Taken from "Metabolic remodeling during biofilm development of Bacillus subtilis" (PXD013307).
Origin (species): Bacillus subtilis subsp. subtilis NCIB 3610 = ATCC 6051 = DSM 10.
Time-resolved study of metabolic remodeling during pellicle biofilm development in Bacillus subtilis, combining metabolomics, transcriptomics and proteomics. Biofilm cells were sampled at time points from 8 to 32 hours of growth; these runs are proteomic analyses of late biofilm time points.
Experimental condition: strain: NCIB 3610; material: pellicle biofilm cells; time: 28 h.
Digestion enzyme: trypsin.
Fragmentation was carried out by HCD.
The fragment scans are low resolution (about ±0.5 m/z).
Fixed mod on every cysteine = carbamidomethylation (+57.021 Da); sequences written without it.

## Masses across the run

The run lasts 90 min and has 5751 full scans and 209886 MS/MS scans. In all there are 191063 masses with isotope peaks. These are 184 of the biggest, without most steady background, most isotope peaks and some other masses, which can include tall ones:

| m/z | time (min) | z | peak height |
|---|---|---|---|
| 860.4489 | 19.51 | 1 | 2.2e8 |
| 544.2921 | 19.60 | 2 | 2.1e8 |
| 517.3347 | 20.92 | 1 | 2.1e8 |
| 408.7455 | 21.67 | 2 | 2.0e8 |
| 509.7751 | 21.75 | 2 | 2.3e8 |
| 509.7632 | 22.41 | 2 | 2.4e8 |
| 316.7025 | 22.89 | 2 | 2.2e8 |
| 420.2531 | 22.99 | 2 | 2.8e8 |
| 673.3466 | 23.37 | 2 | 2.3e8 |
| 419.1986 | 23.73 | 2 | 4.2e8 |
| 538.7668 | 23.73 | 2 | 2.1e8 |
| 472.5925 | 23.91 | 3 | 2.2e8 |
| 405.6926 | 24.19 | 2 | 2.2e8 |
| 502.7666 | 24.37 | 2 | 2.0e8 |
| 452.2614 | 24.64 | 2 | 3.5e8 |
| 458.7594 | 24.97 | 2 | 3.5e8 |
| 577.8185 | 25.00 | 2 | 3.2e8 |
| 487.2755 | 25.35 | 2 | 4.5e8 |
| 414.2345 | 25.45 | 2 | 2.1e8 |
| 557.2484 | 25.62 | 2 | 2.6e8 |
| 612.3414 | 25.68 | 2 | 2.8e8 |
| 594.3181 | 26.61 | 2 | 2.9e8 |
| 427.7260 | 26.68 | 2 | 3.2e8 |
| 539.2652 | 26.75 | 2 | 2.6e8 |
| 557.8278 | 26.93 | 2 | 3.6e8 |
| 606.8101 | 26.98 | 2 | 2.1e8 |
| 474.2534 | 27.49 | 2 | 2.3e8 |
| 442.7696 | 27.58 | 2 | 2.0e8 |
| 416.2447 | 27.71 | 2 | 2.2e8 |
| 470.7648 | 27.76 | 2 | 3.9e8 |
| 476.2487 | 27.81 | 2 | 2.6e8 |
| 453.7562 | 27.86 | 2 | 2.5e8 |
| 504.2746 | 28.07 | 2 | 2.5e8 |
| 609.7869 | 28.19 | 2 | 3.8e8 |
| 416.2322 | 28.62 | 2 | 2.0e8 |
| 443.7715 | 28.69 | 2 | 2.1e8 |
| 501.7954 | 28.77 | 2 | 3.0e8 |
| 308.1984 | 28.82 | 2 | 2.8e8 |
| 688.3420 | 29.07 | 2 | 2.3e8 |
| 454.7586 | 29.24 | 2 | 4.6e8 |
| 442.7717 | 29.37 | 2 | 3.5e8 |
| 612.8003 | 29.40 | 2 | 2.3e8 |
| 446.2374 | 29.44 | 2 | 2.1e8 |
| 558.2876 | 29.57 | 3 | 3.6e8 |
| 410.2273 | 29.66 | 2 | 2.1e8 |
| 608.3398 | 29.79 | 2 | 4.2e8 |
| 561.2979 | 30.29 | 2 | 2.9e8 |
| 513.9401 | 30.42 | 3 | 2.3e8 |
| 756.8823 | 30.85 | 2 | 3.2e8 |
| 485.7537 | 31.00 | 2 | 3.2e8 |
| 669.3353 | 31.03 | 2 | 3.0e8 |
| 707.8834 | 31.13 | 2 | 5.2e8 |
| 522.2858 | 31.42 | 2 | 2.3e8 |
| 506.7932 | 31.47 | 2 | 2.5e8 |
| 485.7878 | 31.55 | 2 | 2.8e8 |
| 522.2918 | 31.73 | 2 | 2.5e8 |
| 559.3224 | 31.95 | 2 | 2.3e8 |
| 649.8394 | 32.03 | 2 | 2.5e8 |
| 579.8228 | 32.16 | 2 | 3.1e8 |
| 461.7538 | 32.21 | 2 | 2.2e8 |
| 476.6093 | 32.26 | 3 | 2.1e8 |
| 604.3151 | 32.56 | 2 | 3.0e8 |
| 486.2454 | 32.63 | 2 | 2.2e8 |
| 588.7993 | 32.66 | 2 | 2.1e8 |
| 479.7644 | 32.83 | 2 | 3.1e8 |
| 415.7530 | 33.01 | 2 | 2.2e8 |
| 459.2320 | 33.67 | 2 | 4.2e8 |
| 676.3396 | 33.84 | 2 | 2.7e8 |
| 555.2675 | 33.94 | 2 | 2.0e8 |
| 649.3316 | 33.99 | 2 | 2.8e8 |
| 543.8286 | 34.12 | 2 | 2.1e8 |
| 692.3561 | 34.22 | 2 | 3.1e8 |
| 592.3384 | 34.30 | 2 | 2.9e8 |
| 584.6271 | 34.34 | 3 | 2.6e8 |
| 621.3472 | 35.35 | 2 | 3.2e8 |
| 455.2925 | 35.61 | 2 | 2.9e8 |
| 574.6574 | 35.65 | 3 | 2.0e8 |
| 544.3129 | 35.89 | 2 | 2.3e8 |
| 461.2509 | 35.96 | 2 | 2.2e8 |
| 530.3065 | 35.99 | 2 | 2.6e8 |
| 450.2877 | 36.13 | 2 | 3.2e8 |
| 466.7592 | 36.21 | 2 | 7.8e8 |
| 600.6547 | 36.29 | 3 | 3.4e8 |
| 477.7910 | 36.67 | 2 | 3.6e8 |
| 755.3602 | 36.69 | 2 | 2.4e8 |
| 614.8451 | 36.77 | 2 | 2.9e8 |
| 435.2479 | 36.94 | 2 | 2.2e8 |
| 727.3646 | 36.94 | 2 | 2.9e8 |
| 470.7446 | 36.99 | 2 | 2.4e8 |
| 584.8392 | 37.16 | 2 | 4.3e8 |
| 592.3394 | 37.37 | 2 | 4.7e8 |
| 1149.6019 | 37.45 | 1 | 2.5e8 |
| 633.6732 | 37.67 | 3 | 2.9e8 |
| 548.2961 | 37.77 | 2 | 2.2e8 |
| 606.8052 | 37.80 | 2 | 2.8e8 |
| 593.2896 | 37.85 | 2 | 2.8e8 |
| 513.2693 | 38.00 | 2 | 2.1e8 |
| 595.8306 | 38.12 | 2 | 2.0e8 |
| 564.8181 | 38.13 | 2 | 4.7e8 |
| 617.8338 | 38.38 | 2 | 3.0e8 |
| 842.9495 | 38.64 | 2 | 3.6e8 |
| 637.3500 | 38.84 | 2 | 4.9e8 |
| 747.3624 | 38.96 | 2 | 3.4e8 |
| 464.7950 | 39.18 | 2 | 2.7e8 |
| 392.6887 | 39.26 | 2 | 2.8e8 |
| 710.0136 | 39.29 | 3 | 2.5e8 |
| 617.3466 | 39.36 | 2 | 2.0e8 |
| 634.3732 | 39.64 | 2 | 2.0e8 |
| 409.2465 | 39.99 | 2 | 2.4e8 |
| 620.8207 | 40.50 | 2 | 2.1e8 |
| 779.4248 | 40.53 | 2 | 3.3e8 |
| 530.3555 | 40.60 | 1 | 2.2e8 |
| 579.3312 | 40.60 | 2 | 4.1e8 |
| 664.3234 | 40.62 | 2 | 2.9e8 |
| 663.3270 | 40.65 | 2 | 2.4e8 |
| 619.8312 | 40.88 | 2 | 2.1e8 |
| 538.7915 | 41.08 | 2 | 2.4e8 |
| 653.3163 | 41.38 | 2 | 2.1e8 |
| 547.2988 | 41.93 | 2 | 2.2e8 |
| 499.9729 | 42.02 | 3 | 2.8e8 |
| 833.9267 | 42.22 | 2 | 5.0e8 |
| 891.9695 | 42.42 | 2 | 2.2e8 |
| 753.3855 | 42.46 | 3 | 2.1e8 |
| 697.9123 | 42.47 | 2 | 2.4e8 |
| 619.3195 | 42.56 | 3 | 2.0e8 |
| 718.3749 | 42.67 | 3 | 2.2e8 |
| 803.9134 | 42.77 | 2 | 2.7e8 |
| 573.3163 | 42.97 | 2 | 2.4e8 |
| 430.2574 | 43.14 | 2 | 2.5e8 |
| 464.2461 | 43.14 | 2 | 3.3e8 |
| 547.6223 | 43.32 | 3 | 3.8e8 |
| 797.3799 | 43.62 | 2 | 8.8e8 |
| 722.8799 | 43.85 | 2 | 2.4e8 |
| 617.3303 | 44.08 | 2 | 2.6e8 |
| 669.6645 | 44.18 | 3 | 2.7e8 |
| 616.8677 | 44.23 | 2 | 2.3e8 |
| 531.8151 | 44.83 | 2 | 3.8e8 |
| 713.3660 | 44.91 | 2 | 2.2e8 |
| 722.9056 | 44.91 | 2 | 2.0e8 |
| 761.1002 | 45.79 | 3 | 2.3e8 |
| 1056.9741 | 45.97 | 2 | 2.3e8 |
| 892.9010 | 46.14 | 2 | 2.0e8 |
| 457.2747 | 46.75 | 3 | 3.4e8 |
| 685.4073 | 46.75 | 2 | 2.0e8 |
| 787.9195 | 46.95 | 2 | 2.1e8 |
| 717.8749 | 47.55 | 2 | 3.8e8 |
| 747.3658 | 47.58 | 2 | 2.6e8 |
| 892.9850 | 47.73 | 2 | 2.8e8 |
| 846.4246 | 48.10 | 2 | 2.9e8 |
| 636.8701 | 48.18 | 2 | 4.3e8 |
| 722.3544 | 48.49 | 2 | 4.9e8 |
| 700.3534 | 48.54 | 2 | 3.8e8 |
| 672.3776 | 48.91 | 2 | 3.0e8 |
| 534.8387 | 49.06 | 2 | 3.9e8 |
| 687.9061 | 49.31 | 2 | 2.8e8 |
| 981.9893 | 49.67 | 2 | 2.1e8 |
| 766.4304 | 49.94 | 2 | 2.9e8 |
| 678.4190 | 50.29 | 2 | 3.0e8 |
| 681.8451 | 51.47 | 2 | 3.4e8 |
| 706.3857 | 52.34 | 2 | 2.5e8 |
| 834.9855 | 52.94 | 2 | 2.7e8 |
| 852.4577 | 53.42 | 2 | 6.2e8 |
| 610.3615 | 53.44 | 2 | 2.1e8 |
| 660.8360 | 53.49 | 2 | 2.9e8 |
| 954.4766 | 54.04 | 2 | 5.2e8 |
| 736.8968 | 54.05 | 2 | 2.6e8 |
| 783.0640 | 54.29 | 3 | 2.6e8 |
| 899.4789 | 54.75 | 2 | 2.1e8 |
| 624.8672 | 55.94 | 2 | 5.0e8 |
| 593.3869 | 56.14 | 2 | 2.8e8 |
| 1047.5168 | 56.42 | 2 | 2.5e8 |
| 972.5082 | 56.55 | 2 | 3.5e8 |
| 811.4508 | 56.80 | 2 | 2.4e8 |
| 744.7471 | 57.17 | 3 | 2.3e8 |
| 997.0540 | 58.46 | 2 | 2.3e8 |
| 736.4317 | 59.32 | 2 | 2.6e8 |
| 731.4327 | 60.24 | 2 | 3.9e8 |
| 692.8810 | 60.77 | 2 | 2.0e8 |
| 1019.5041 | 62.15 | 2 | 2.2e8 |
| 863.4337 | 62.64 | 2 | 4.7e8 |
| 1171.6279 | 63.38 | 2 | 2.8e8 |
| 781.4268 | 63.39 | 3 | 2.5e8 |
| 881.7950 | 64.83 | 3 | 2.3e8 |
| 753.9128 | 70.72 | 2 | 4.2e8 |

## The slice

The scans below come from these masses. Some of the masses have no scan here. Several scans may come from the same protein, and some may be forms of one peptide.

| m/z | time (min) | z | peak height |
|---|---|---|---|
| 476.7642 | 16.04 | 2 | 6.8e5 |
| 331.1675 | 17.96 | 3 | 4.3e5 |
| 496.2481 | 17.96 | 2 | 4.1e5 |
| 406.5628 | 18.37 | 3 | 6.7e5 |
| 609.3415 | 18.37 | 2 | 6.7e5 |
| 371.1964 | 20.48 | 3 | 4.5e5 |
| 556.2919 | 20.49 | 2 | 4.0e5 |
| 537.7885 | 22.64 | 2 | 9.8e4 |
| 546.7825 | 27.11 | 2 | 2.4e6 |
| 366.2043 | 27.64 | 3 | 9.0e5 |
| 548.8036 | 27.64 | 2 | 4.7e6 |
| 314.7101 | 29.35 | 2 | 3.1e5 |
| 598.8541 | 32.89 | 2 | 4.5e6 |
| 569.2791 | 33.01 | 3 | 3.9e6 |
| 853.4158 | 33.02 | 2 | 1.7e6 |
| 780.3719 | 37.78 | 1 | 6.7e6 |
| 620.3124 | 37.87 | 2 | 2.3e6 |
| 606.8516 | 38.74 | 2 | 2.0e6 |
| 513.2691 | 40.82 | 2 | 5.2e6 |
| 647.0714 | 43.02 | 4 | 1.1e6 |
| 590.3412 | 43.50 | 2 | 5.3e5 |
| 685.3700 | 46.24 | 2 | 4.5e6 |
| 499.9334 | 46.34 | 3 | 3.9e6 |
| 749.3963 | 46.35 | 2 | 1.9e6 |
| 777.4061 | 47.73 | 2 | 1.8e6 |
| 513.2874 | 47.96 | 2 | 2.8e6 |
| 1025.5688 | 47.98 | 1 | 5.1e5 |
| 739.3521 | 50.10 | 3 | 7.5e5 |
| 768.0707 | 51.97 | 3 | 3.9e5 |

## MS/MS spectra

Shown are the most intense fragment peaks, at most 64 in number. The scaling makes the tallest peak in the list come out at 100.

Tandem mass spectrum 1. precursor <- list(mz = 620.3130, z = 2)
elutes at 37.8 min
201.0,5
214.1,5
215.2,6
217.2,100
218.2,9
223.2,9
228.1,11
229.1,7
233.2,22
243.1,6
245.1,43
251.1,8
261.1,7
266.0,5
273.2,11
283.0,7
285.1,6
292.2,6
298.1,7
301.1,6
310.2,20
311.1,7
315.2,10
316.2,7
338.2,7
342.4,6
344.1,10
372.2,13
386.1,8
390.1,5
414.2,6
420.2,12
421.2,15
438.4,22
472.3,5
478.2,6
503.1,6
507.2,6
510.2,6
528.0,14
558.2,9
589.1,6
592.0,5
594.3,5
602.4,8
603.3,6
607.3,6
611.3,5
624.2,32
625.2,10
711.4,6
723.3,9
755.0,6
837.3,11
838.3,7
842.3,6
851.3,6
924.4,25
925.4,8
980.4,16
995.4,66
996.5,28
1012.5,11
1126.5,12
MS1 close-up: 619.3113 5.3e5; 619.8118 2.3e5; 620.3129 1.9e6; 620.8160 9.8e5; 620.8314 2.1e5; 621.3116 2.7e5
Interpretation: LMASNVWQYK
Conf.: firm, 99%
From: Uncharacterized protein YceG (yceG, O34809)
Annotation: 310.2: y2; 438.4: y3; 624.2: y4; 723.3: y5; 837.3: y6; 924.4: y7; 995.4: y8; 1126.5: y9; 245.1: b2; 292.2: y2-18; 420.2: y3-18; 421.2: y3-17; 607.3: y4-17; 298.1: b3-18; 217.2: a2; 611.3: precursor-18^2; 625.2: y4+i; 838.3: y6+i; 925.4: y7+i; 996.5: y8+i

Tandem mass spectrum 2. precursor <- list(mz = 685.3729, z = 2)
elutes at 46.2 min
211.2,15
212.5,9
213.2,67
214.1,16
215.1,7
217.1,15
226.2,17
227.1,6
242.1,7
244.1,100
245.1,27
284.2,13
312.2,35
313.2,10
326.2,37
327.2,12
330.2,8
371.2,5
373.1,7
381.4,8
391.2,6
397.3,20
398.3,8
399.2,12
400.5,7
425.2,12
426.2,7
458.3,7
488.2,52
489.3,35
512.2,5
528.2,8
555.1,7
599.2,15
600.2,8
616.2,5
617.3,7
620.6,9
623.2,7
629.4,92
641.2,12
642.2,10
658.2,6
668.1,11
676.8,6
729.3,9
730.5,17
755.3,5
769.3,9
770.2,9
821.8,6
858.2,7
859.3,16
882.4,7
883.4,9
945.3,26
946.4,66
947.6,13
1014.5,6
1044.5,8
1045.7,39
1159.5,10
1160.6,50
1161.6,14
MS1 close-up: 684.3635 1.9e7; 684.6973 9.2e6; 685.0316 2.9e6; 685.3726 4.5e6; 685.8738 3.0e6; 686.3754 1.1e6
Interpretation: LPDVSELQPFPK
Conf.: firm, 99%
From: Uncharacterized protein YceG (yceG, O34809)
Annotation: 244.1: y2; 391.2: y3; 488.2: y4; 616.2: y5; 729.3: y6; 945.3: y8; 1044.5: y9; 1159.5: y10; 211.2: b2; 326.2: b3; 425.2: b4; 512.2: b5; 641.2: b6; 882.4: b8; 226.2: y2-18; 373.1: y3-18; 599.2: y5-17; 623.2: b6-18; 397.3: a4

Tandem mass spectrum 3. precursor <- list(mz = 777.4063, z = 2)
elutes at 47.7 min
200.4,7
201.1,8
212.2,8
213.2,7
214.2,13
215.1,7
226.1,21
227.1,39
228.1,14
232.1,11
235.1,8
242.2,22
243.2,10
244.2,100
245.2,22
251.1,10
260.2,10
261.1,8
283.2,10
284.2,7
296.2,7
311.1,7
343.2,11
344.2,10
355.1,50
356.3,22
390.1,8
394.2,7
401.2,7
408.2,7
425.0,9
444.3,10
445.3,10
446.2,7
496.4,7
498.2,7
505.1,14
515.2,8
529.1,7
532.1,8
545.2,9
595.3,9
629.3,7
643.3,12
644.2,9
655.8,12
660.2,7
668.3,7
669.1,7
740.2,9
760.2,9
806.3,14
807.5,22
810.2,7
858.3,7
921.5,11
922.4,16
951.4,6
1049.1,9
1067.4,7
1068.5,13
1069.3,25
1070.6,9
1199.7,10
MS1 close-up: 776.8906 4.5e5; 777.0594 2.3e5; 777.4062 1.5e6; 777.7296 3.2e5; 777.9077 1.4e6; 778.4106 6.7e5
Interpretation: LIQMFDYAQTVPK
Conf.: firm, 99%
From: Uncharacterized protein YceG (yceG, O34809)
Annotation: 244.2: y2; 343.2: y3; 444.3: y4; 643.3: y6; 806.3: y7; 921.5: y8; 1068.5: y9; 1199.7: y10; 227.1: b2; 355.1: b3; 226.1: y2-18

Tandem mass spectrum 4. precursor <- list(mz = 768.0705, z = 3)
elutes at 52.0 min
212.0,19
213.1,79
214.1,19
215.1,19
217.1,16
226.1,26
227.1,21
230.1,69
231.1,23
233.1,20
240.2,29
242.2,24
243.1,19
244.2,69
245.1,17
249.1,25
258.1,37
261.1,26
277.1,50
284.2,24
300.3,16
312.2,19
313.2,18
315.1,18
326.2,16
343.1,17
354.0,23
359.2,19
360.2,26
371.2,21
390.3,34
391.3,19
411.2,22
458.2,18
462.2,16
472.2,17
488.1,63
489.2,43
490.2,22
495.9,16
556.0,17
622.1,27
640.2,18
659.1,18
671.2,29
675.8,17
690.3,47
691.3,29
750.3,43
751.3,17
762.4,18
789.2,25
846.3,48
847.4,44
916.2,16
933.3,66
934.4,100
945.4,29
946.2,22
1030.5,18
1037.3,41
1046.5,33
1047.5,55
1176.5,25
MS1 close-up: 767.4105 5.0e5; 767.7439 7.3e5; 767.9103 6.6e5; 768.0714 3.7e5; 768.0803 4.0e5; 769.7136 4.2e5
Compared with scan 2, the neutral mass is about 932.46 Da heavier. The peaks in common include that scan's y2, y4 and y8.
Interpretation: QELGFTEKLPDVSELQPFPK
Conf.: good, 90%
From: Uncharacterized protein YceG (yceG, O34809)
Annotation: 244.2: y2; 488.1: y4; 945.4: y8; 258.1: b2; 371.2: b3; 933.3: b8; 1046.5: b9; 226.1: y2-18; 230.1: a2; 343.1: a3

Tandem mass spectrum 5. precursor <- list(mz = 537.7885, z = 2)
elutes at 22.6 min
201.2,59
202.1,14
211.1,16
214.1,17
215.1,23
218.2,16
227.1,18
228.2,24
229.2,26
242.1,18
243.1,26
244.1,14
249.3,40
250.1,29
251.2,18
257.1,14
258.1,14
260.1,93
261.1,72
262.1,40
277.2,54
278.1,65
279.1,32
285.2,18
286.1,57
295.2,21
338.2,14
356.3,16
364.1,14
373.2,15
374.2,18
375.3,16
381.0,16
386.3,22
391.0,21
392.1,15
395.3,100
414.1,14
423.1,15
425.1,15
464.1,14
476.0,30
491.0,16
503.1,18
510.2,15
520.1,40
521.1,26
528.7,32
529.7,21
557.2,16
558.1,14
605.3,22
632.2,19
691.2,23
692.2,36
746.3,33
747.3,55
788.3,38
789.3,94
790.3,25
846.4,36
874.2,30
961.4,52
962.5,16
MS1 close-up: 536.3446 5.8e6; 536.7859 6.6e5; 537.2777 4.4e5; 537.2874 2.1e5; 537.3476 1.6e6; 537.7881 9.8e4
Interpretation: unassigned

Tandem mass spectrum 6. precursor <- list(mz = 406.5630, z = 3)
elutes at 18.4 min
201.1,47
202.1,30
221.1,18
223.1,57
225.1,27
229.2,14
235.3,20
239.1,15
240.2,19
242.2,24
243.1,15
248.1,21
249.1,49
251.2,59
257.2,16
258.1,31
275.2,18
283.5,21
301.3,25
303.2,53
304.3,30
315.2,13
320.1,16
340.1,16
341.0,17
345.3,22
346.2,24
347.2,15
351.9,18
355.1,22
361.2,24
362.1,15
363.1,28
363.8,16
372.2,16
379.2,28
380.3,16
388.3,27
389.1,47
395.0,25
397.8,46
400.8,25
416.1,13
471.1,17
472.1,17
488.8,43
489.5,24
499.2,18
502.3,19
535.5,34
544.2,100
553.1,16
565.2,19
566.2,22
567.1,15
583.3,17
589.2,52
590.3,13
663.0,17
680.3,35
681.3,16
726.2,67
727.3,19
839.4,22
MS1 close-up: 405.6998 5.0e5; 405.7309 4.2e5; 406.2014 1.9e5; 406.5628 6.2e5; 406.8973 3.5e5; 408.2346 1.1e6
Interpretation: LQHIHSINQK
Conf.: firm, 99%
From: Uncharacterized protein YceG (yceG, O34809)
Annotation: 275.2: y2; 389.1: y3; 502.3: y4; 589.2: y5; 726.2: y6; 363.8: y6^2; 839.4: y7; 488.8: y8^2; 553.1: y9^2; 242.2: b2; 379.2: b3; 225.1: b2-17; 315.2: b5^2 or b8^3; 400.8: precursor-18^3; 590.3: y5+i; 727.3: y6+i

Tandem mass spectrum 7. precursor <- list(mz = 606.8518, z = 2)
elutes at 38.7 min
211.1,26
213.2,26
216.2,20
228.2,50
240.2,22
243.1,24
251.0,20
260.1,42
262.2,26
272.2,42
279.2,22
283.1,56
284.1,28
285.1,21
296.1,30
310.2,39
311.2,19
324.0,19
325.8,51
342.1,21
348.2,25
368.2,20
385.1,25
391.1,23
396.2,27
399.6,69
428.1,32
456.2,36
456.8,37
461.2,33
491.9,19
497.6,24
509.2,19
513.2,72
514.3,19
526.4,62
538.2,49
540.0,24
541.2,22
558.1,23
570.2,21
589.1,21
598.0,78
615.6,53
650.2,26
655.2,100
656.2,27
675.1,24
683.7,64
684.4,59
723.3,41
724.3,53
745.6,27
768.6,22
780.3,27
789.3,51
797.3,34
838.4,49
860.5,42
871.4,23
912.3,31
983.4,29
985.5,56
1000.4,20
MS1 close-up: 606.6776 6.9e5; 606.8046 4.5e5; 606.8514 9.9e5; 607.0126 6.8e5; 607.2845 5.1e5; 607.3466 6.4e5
Interpretation: QTTNLPANLLK
Conf.: good, 95%
From: Uncharacterized protein YceG (yceG, O34809)
Annotation: 260.1: y2; 768.6: y7; 983.4: y9; 243.1: y2-17; 213.2: b2-17; 428.1: b4-17; 541.2: b5-17 or y5-17; 558.1: b5 or y5; 655.2: y6 or b6; 598.0: precursor-18^2

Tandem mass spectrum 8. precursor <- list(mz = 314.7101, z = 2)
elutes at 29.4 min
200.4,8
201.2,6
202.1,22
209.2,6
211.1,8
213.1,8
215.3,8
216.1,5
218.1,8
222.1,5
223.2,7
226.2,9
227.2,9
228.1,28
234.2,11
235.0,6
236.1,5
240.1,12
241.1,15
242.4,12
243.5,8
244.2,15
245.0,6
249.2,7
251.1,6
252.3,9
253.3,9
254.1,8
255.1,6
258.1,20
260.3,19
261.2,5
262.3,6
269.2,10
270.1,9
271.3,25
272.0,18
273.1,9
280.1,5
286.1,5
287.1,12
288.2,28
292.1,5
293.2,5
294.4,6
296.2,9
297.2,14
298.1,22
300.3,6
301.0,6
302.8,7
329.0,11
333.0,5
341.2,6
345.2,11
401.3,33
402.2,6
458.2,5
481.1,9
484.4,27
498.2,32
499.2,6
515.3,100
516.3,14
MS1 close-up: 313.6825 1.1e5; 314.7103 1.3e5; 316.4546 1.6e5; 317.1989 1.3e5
Interpretation: not identified

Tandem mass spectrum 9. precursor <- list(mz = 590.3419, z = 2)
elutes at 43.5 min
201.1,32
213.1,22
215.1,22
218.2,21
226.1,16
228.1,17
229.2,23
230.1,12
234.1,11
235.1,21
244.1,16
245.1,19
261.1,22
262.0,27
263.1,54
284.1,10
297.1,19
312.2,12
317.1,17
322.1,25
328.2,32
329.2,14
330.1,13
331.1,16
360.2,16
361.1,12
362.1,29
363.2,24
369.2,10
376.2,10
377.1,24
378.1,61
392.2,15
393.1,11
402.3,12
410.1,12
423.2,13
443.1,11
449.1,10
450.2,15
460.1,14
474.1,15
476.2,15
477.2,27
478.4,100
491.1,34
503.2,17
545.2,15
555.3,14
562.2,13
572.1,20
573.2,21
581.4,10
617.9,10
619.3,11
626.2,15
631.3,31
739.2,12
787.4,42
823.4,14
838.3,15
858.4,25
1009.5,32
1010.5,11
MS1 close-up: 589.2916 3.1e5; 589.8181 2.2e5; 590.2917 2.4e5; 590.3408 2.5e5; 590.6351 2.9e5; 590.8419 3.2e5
Interpretation: (pyro)-QLPAGVQTAIAK
Conf.: firm, 99%
From: Uncharacterized protein YceG (yceG, O34809)
Annotation: 218.2: y2; 331.1: y3; 402.3: y4; 503.2: y5; 631.3: y6; 787.4: y8; 858.4: y9; 478.4: y10^2; 322.1: b3; 393.1: b4; 450.2: b5; 376.2: b4-17; 581.4: precursor-18^2

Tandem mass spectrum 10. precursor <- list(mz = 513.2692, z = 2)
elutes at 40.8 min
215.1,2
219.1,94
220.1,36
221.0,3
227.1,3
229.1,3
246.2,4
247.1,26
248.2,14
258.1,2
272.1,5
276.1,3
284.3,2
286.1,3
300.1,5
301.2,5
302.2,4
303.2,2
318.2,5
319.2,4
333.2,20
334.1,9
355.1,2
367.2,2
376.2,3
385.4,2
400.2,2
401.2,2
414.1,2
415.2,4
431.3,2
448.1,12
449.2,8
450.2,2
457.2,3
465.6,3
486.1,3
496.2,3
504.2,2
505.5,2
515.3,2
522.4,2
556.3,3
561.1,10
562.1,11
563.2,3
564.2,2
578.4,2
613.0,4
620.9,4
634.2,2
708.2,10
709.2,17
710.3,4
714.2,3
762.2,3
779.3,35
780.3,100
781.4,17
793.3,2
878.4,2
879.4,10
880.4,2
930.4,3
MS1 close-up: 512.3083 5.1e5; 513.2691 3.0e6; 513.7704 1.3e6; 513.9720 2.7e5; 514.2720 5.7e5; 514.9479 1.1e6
Interpretation: FVAFLDGEK
Conf.: firm, 99%
From: Uncharacterized protein YceG (yceG, O34809)
Annotation: 276.1: y2; 333.2: y3; 448.1: y4; 561.1: y5; 708.2: y6; 779.3: y7; 878.4: y8; 247.1: b2; 318.2: b3; 578.4: b5; 879.4: b8; 258.1: y2-18; 229.1: b2-18; 300.1: b3-18; 219.1: a2; 880.4: b8+i

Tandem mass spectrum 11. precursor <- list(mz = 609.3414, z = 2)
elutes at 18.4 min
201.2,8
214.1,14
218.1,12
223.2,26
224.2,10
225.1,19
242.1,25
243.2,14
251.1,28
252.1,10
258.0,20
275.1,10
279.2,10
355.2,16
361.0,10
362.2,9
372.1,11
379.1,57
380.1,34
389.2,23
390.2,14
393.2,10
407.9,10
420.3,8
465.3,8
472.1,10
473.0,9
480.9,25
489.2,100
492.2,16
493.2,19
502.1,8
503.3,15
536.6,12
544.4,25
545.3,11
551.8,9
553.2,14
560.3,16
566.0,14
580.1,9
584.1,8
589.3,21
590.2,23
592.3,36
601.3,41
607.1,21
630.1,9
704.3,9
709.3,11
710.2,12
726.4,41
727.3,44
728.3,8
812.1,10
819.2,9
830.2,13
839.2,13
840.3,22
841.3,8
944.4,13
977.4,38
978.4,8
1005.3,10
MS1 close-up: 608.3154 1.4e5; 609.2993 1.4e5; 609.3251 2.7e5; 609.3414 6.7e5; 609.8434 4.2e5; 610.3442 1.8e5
Same neutral mass as scan 6, at another charge and at about the same time. Shared peaks include that scan's b2, b3, y2, y3, y5, y6 and y8^2.
Interpretation: LQHIHSINQK
Conf.: firm, 99%
From: Uncharacterized protein YceG (yceG, O34809)
Annotation: 275.1: y2; 389.2: y3; 589.3: y5; 726.4: y6; 420.3: y7^2; 489.2: y8^2; 242.1: b2; 379.1: b3; 492.2: b4; 372.1: y3-17; 709.3: y6-17; 225.1: b2-17; 214.1: a2

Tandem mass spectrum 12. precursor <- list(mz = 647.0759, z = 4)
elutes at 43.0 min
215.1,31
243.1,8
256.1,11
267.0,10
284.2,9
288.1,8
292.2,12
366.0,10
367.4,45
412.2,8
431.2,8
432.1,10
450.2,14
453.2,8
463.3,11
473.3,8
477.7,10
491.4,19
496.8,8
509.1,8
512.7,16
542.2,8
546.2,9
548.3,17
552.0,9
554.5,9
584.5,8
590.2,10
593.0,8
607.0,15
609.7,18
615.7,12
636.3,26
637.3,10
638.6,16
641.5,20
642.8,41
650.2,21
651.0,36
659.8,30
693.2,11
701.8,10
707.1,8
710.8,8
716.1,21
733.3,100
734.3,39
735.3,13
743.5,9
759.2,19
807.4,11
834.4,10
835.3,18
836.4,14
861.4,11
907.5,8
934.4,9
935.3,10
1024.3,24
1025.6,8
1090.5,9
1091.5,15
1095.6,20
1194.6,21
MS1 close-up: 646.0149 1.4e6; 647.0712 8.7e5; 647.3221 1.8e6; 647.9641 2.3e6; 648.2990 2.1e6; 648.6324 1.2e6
Interpretation: EIEHVLNHEESMLYKPWQFR
Conf.: good, 90%
From: Uncharacterized protein YceG (yceG, O34809)
Annotation: 450.2: y3; 636.3: y4; 733.3: y5; 367.4: y5^2; 861.4: y6; 431.2: y6^2; 1024.3: y7; 512.7: y7^2; 807.4: y12^2; 584.5: y13^3; 243.1: b2; 509.1: b4; 835.3: b7; 615.7: b10^2; 590.2: b5-18; 215.1: a2; 651.0: b16^3 or b11-17^2; 693.2: y16^3 or a6; 642.8: precursor-18^4; 637.3: y4+i; 734.3: y5+i

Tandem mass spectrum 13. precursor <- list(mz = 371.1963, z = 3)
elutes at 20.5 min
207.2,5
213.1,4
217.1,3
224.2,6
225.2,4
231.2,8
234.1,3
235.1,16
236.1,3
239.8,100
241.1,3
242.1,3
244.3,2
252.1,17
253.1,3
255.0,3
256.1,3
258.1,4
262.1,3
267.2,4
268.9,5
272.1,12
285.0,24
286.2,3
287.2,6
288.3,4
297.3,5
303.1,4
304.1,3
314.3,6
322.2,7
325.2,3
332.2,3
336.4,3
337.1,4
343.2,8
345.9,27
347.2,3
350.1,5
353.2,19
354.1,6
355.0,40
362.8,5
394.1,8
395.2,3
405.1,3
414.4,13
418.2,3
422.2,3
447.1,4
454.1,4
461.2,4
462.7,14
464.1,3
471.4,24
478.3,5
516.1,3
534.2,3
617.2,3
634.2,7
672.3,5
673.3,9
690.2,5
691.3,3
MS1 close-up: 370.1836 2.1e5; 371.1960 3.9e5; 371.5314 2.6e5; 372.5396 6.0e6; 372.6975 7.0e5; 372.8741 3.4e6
Interpretation: GLNHPDFRR
Conf.: firm, 99%
From: Uncharacterized protein YceG (yceG, O34809)
Annotation: 478.3: y3; 239.8: y3^2; 690.2: y5; 345.9: y5^2; 414.4: y6^2; 471.4: y7^2; 285.0: b3; 422.2: b4; 634.2: b6; 673.3: y5-17; 691.3: y5+i

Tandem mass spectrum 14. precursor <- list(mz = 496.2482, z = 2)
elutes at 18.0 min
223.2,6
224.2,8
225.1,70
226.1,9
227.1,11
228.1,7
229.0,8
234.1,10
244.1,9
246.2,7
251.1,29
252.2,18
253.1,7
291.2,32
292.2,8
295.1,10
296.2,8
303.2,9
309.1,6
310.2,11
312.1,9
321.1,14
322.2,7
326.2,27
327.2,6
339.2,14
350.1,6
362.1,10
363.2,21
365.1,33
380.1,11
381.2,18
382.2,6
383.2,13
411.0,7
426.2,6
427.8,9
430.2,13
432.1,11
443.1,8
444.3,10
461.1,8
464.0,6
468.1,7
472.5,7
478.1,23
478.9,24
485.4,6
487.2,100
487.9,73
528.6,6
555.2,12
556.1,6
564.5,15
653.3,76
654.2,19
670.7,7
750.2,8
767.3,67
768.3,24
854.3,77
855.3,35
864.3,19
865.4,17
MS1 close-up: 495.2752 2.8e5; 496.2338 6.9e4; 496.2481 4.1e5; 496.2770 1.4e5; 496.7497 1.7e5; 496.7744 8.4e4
Interpretation: HSNPLMHR
Conf.: firm, 99%
From: Uncharacterized protein YceG (yceG, O34809)
Annotation: 312.1: y2; 443.1: y3; 653.3: y5; 767.3: y6; 854.3: y7; 427.8: y7^2; 225.1: b2; 339.2: b3; 295.1: y2-17; 426.2: y3-17; 321.1: b3-18; 487.2: precursor-18^2; 654.2: y5+i; 768.3: y6+i; 855.3: y7+i

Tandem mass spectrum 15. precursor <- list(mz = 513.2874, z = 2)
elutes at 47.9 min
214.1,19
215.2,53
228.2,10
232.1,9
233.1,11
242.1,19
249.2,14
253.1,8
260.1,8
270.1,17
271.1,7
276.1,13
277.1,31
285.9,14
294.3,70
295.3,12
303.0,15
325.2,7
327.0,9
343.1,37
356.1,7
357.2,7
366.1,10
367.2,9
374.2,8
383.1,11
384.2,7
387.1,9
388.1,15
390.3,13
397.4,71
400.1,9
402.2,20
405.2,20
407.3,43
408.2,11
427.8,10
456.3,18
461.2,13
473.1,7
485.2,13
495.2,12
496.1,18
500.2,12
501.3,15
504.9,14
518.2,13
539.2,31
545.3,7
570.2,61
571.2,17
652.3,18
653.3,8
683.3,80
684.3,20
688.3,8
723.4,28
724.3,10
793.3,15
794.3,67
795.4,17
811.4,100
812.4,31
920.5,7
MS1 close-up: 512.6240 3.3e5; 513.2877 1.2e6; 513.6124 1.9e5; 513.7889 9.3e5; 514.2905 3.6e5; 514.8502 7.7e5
Interpretation: DVQIYLFK
Conf.: firm, 99%
From: Uncharacterized protein YceG (yceG, O34809)
Annotation: 294.3: y2; 407.3: y3; 570.2: y4; 285.9: y4^2; 683.3: y5; 811.4: y6; 215.2: b2; 343.1: b3; 456.3: b4; 276.1: y2-18; 390.3: y3-17; 325.2: b3-18; 408.2: y3+i; 571.2: y4+i; 684.3: y5+i; 812.4: y6+i

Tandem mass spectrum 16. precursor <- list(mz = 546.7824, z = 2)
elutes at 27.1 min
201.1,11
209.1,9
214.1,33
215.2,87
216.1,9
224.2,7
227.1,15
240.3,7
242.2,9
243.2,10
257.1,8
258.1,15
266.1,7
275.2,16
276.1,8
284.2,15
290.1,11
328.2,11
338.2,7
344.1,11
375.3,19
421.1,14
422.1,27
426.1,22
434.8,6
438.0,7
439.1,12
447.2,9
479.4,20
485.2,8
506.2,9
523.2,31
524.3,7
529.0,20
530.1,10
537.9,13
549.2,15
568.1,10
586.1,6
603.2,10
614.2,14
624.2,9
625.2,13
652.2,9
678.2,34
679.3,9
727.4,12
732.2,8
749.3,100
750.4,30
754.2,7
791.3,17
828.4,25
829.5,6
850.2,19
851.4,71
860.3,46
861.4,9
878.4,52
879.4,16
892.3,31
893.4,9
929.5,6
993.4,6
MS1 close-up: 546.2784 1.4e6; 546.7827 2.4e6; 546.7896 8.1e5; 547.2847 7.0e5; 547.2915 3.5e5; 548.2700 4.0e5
Interpretation: TIEPETFQK
Conf.: firm, 99%
From: Uncharacterized protein YceG (yceG, O34809)
Annotation: 275.2: y2; 422.1: y3; 523.2: y4; 652.2: y5; 749.3: y6; 375.3: y6^2; 878.4: y7; 215.2: b2; 344.1: b3; 257.1: y2-18; 258.1: y2-17; 506.2: y4-17; 732.2: y6-17; 929.5: b8-17; 537.9: precursor-18^2; 524.3: y4+i; 750.4: y6+i; 879.4: y7+i

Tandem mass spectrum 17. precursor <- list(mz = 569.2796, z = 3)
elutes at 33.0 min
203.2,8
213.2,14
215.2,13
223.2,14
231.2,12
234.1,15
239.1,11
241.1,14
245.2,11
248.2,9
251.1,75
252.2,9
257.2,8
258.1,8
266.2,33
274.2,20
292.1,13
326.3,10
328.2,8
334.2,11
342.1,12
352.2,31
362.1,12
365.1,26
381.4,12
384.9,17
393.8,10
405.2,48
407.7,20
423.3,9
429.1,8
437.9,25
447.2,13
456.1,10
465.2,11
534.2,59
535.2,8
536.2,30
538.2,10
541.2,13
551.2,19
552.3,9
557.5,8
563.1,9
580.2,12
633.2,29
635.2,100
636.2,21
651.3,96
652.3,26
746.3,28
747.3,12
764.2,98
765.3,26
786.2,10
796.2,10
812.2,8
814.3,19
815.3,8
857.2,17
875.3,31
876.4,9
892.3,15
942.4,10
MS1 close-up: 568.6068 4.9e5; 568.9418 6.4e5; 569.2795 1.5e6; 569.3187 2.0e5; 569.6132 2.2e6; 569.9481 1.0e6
Interpretation: LHTLADYQETEMVR
Conf.: firm, 99%
From: Uncharacterized protein YceG (yceG, O34809)
Annotation: 274.2: y2; 405.2: y3; 203.2: y3^2; 534.2: y4; 635.2: y5; 764.2: y6; 892.3: y7; 251.1: b2; 352.2: b3; 465.2: b4; 326.3: b6^2; 814.3: b7; 407.7: b7^2; 942.4: b8; 746.3: y6-18; 334.2: b3-18; 633.2: b6-18; 447.2: b4-18 or y7^2; 536.2: b5 or b9^2; 651.3: b6 or b11^2; 535.2: y4+i; 636.2: y5+i; 747.3: y6-18+i; 765.3: y6+i; 815.3: b7+i

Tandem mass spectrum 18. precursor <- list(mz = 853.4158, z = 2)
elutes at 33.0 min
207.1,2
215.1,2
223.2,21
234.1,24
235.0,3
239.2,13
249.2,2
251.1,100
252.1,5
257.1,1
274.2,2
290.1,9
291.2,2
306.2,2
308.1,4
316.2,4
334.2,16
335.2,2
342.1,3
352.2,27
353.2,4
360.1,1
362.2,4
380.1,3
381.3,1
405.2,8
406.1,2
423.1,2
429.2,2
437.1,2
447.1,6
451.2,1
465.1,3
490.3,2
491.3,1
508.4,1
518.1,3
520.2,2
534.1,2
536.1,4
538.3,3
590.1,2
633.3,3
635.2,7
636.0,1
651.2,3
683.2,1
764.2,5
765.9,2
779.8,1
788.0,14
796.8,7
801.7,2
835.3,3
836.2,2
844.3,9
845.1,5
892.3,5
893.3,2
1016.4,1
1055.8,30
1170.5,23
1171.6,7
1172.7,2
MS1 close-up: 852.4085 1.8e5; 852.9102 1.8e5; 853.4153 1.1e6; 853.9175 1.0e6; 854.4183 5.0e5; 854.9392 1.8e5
Same neutral mass as scan 17, in a different charge state and at about the same time. The peaks in common include that scan's b2, b3, b4, y3, y5, y6 and y7.
Interpretation: LHTLADYQETEMVR
Conf.: firm, 99%
From: Uncharacterized protein YceG (yceG, O34809)
Annotation: 405.2: y3; 635.2: y5; 764.2: y6; 892.3: y7; 1055.8: y8; 1170.5: y9; 796.8: y13^2; 251.1: b2; 352.2: b3; 465.1: b4; 788.0: y13-18^2; 234.1: b2-17; 334.2: b3-18; 518.1: b5-18; 633.3: b6-18; 223.2: a2; 844.3: precursor-18^2; 353.2: b3+i; 406.1: y3+i; 636.0: y5+i; 893.3: y7+i; 1171.6: y9+i

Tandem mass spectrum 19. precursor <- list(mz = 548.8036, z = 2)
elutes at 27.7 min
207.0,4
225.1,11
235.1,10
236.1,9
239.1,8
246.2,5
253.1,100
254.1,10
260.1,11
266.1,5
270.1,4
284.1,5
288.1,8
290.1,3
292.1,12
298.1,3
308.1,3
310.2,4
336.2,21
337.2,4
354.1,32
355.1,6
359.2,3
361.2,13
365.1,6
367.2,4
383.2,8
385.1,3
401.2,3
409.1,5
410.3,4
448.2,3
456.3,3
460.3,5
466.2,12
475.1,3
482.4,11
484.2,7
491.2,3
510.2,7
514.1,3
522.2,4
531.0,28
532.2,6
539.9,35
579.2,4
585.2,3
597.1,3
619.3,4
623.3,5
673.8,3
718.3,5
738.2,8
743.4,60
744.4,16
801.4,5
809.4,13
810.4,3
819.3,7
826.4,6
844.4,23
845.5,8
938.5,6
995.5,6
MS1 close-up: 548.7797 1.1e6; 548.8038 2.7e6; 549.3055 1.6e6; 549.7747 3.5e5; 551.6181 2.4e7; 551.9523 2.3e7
Interpretation: DHTPVSVTLK
Conf.: firm, 99%
From: Uncharacterized protein YceG (yceG, O34809)
Annotation: 260.1: y2; 361.2: y3; 460.3: y4; 743.4: y7; 844.4: y8; 491.2: y9^2; 253.1: b2; 354.1: b3; 826.4: y8-18; 482.4: y9-18^2; 235.1: b2-18; 619.3: b6-18; 718.3: b7-18; 819.3: b8-18; 225.1: a2; 522.2: a5; 809.4: a8; 539.9: precursor-18^2; 355.1: b3+i; 744.4: y7+i; 845.5: y8+i

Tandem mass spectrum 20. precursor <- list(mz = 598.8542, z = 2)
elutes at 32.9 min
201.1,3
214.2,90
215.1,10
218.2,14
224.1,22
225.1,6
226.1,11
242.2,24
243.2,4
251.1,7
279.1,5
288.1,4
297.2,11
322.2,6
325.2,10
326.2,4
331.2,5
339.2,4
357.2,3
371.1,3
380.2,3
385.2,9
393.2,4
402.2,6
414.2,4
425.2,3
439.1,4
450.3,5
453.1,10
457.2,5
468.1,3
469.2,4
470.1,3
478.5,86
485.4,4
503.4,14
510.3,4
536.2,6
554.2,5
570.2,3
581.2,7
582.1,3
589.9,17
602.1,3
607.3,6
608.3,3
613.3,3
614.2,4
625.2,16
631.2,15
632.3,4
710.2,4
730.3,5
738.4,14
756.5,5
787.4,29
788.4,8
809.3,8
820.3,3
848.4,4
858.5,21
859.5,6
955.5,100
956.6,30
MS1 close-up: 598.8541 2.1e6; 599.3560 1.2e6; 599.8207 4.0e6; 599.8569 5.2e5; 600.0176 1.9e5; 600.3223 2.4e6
Relative to scan 9, the neutral mass is about 17.02 Da heavier. Shared peaks include that scan's y2, y3, y4, y5, y6, y8, y9 and y10^2. Shifted by that mass: scan 9's b3 to 339.2.
Interpretation: QLPAGVQTAIAK
Conf.: firm, 99%
From: Uncharacterized protein YceG (yceG, O34809)
Annotation: 218.2: y2; 331.2: y3; 402.2: y4; 503.4: y5; 631.2: y6; 730.3: y7; 787.4: y8; 858.5: y9; 955.5: y10; 478.5: y10^2; 242.2: b2; 339.2: b3; 201.1: y2-17; 613.3: y6-18; 224.1: b2-18; 322.2: b3-17; 393.2: b4-17; 450.3: b5-17; 848.4: b9-18; 214.2: a2; 385.2: y4-17 or y8-18^2; 589.9: precursor-18^2; 632.3: y6+i; 788.4: y8+i; 859.5: y9+i; 956.6: y10+i

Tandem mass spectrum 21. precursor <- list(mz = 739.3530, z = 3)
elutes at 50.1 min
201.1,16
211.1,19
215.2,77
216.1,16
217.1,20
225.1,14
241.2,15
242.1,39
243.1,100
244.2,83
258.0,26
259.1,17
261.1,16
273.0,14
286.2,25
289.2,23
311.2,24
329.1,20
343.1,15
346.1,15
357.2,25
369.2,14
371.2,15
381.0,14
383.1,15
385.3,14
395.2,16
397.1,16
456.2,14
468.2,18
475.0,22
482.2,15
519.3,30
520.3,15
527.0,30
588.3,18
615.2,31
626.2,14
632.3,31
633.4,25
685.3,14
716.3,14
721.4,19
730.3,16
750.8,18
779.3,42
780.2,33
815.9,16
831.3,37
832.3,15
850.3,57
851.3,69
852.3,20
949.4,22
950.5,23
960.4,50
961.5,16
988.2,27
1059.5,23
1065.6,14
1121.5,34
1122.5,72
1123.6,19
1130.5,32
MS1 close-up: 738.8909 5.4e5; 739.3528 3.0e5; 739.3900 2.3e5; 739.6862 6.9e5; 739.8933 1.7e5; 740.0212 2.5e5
Interpretation: AGLSEEELQEAVESEFSHPK
Conf.: firm, 99%
From: Uncharacterized protein YitQ (yitQ, O06752)
Annotation: 244.2: y2; 468.2: y4; 615.2: y5; 831.3: y7; 960.4: y8; 1059.5: y9; 1130.5: y10; 750.8: y13^2; 815.9: y14^2; 988.2: y17^2; 242.1: b3; 329.1: b4; 716.3: b7; 311.2: b4-18; 832.3: y7+i; 961.5: y8+i

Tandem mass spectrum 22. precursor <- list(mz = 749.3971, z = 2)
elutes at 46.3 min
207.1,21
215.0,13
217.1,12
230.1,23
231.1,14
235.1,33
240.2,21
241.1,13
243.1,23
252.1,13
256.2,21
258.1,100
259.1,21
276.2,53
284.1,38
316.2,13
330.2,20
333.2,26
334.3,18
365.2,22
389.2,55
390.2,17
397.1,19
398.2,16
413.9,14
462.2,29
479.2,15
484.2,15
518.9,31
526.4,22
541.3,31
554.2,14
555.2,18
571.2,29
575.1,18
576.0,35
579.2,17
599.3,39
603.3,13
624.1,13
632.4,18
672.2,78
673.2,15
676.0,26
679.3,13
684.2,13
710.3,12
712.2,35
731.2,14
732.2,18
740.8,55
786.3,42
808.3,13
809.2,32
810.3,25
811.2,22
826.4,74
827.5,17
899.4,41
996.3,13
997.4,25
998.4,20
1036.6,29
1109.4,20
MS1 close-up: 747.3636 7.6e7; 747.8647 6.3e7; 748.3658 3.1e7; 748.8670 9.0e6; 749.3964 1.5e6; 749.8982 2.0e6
Interpretation: FSLNHLNPWLEK
Conf.: firm, 99%
From: Uncharacterized protein YceG (yceG, O34809)
Annotation: 276.2: y2; 389.2: y3; 672.2: y5; 786.3: y6; 899.4: y7; 1036.6: y8; 518.9: y8^2; 576.0: y9^2; 632.4: y10^2; 676.0: y11^2; 235.1: b2; 462.2: b4; 599.3: b5; 712.2: b6; 826.4: b7; 1109.4: b9; 258.1: y2-18; 217.1: b2-18; 330.2: b3-18; 207.1: a2; 571.2: a5; 390.2: y3+i; 673.2: y5+i; 827.5: b7+i

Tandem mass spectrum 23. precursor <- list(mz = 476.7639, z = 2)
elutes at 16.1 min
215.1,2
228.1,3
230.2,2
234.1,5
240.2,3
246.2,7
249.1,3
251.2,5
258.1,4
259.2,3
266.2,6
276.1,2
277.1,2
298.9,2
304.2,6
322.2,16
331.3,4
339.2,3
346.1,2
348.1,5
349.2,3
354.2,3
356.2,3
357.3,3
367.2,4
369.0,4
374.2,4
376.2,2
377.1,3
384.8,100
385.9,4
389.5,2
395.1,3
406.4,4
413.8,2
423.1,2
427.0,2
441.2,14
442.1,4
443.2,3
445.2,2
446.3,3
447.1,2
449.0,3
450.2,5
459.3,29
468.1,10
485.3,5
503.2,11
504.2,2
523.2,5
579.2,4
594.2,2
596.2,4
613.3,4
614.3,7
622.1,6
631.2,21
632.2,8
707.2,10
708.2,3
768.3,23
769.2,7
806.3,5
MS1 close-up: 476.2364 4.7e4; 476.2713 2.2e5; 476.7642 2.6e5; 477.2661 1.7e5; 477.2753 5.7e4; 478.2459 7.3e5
Interpretation: ALHQEQVK
Conf.: firm, 99%
From: Uncharacterized protein YceG (yceG, O34809)
Annotation: 246.2: y2; 374.2: y3; 503.2: y4; 631.2: y5; 768.3: y6; 384.8: y6^2; 441.2: y7^2; 322.2: b3; 450.2: b4; 579.2: b5; 707.2: b6; 806.3: b7; 228.1: y2-18; 356.2: y3-18; 485.3: y4-18; 613.3: y5-18; 614.3: y5-17; 304.2: b3-18; 504.2: y4+i; 632.2: y5+i; 708.2: b6+i; 769.2: y6+i

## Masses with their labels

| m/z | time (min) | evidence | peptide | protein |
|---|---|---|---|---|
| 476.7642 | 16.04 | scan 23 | ALHQEQVK | yceG |
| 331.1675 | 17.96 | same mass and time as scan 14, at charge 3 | HSNPLMHR | yceG |
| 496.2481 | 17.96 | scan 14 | HSNPLMHR | yceG |
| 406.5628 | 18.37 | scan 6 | LQHIHSINQK | yceG |
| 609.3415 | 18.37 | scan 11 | LQHIHSINQK | yceG |
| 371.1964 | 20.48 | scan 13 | GLNHPDFRR | yceG |
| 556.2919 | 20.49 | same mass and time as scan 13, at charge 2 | GLNHPDFRR | yceG |
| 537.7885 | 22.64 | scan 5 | unlabelled | - |
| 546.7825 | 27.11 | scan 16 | TIEPETFQK | yceG |
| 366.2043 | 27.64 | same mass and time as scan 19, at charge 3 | DHTPVSVTLK | yceG |
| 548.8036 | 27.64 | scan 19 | DHTPVSVTLK | yceG |
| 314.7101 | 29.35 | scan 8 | unlabelled | - |
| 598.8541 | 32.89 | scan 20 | QLPAGVQTAIAK | yceG |
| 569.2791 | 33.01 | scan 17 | LHTLADYQETEMVR | yceG |
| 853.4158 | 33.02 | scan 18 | LHTLADYQETEMVR | yceG |
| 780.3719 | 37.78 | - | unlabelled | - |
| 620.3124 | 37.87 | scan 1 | LMASNVWQYK | yceG |
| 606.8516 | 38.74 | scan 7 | QTTNLPANLLK | yceG |
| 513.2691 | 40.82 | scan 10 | FVAFLDGEK | yceG |
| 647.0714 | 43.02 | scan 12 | EIEHVLNHEESMLYKPWQFR | yceG |
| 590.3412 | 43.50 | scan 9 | (pyro)-QLPAGVQTAIAK | yceG |
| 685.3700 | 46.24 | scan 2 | LPDVSELQPFPK | yceG |
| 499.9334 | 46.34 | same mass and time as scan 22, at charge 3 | FSLNHLNPWLEK | yceG |
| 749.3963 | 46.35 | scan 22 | FSLNHLNPWLEK | yceG |
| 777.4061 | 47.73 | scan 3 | LIQMFDYAQTVPK | yceG |
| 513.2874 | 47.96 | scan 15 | DVQIYLFK | yceG |
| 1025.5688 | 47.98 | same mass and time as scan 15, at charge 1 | DVQIYLFK | yceG |
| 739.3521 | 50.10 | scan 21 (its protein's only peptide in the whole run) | AGLSEEELQEAVESEFSHPK | yitQ (rests on one peptide) |
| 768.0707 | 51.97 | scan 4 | QELGFTEKLPDVSELQPFPK | yceG |

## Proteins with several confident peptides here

- Scans 1, 2, 3, 4, 6, 7, 9, 10, 11, 12, 13, 14, 15, 16, 17, 18, 19, 20, 22 and 23: 17 peptides of Uncharacterized protein YceG (yceG, O34809). These scans cover residues 80-98, 107-115, 120-127, 147-155, 163-174, 226-245, 261-290, 340-353, 384-405 and 418-457 of its 537 residues.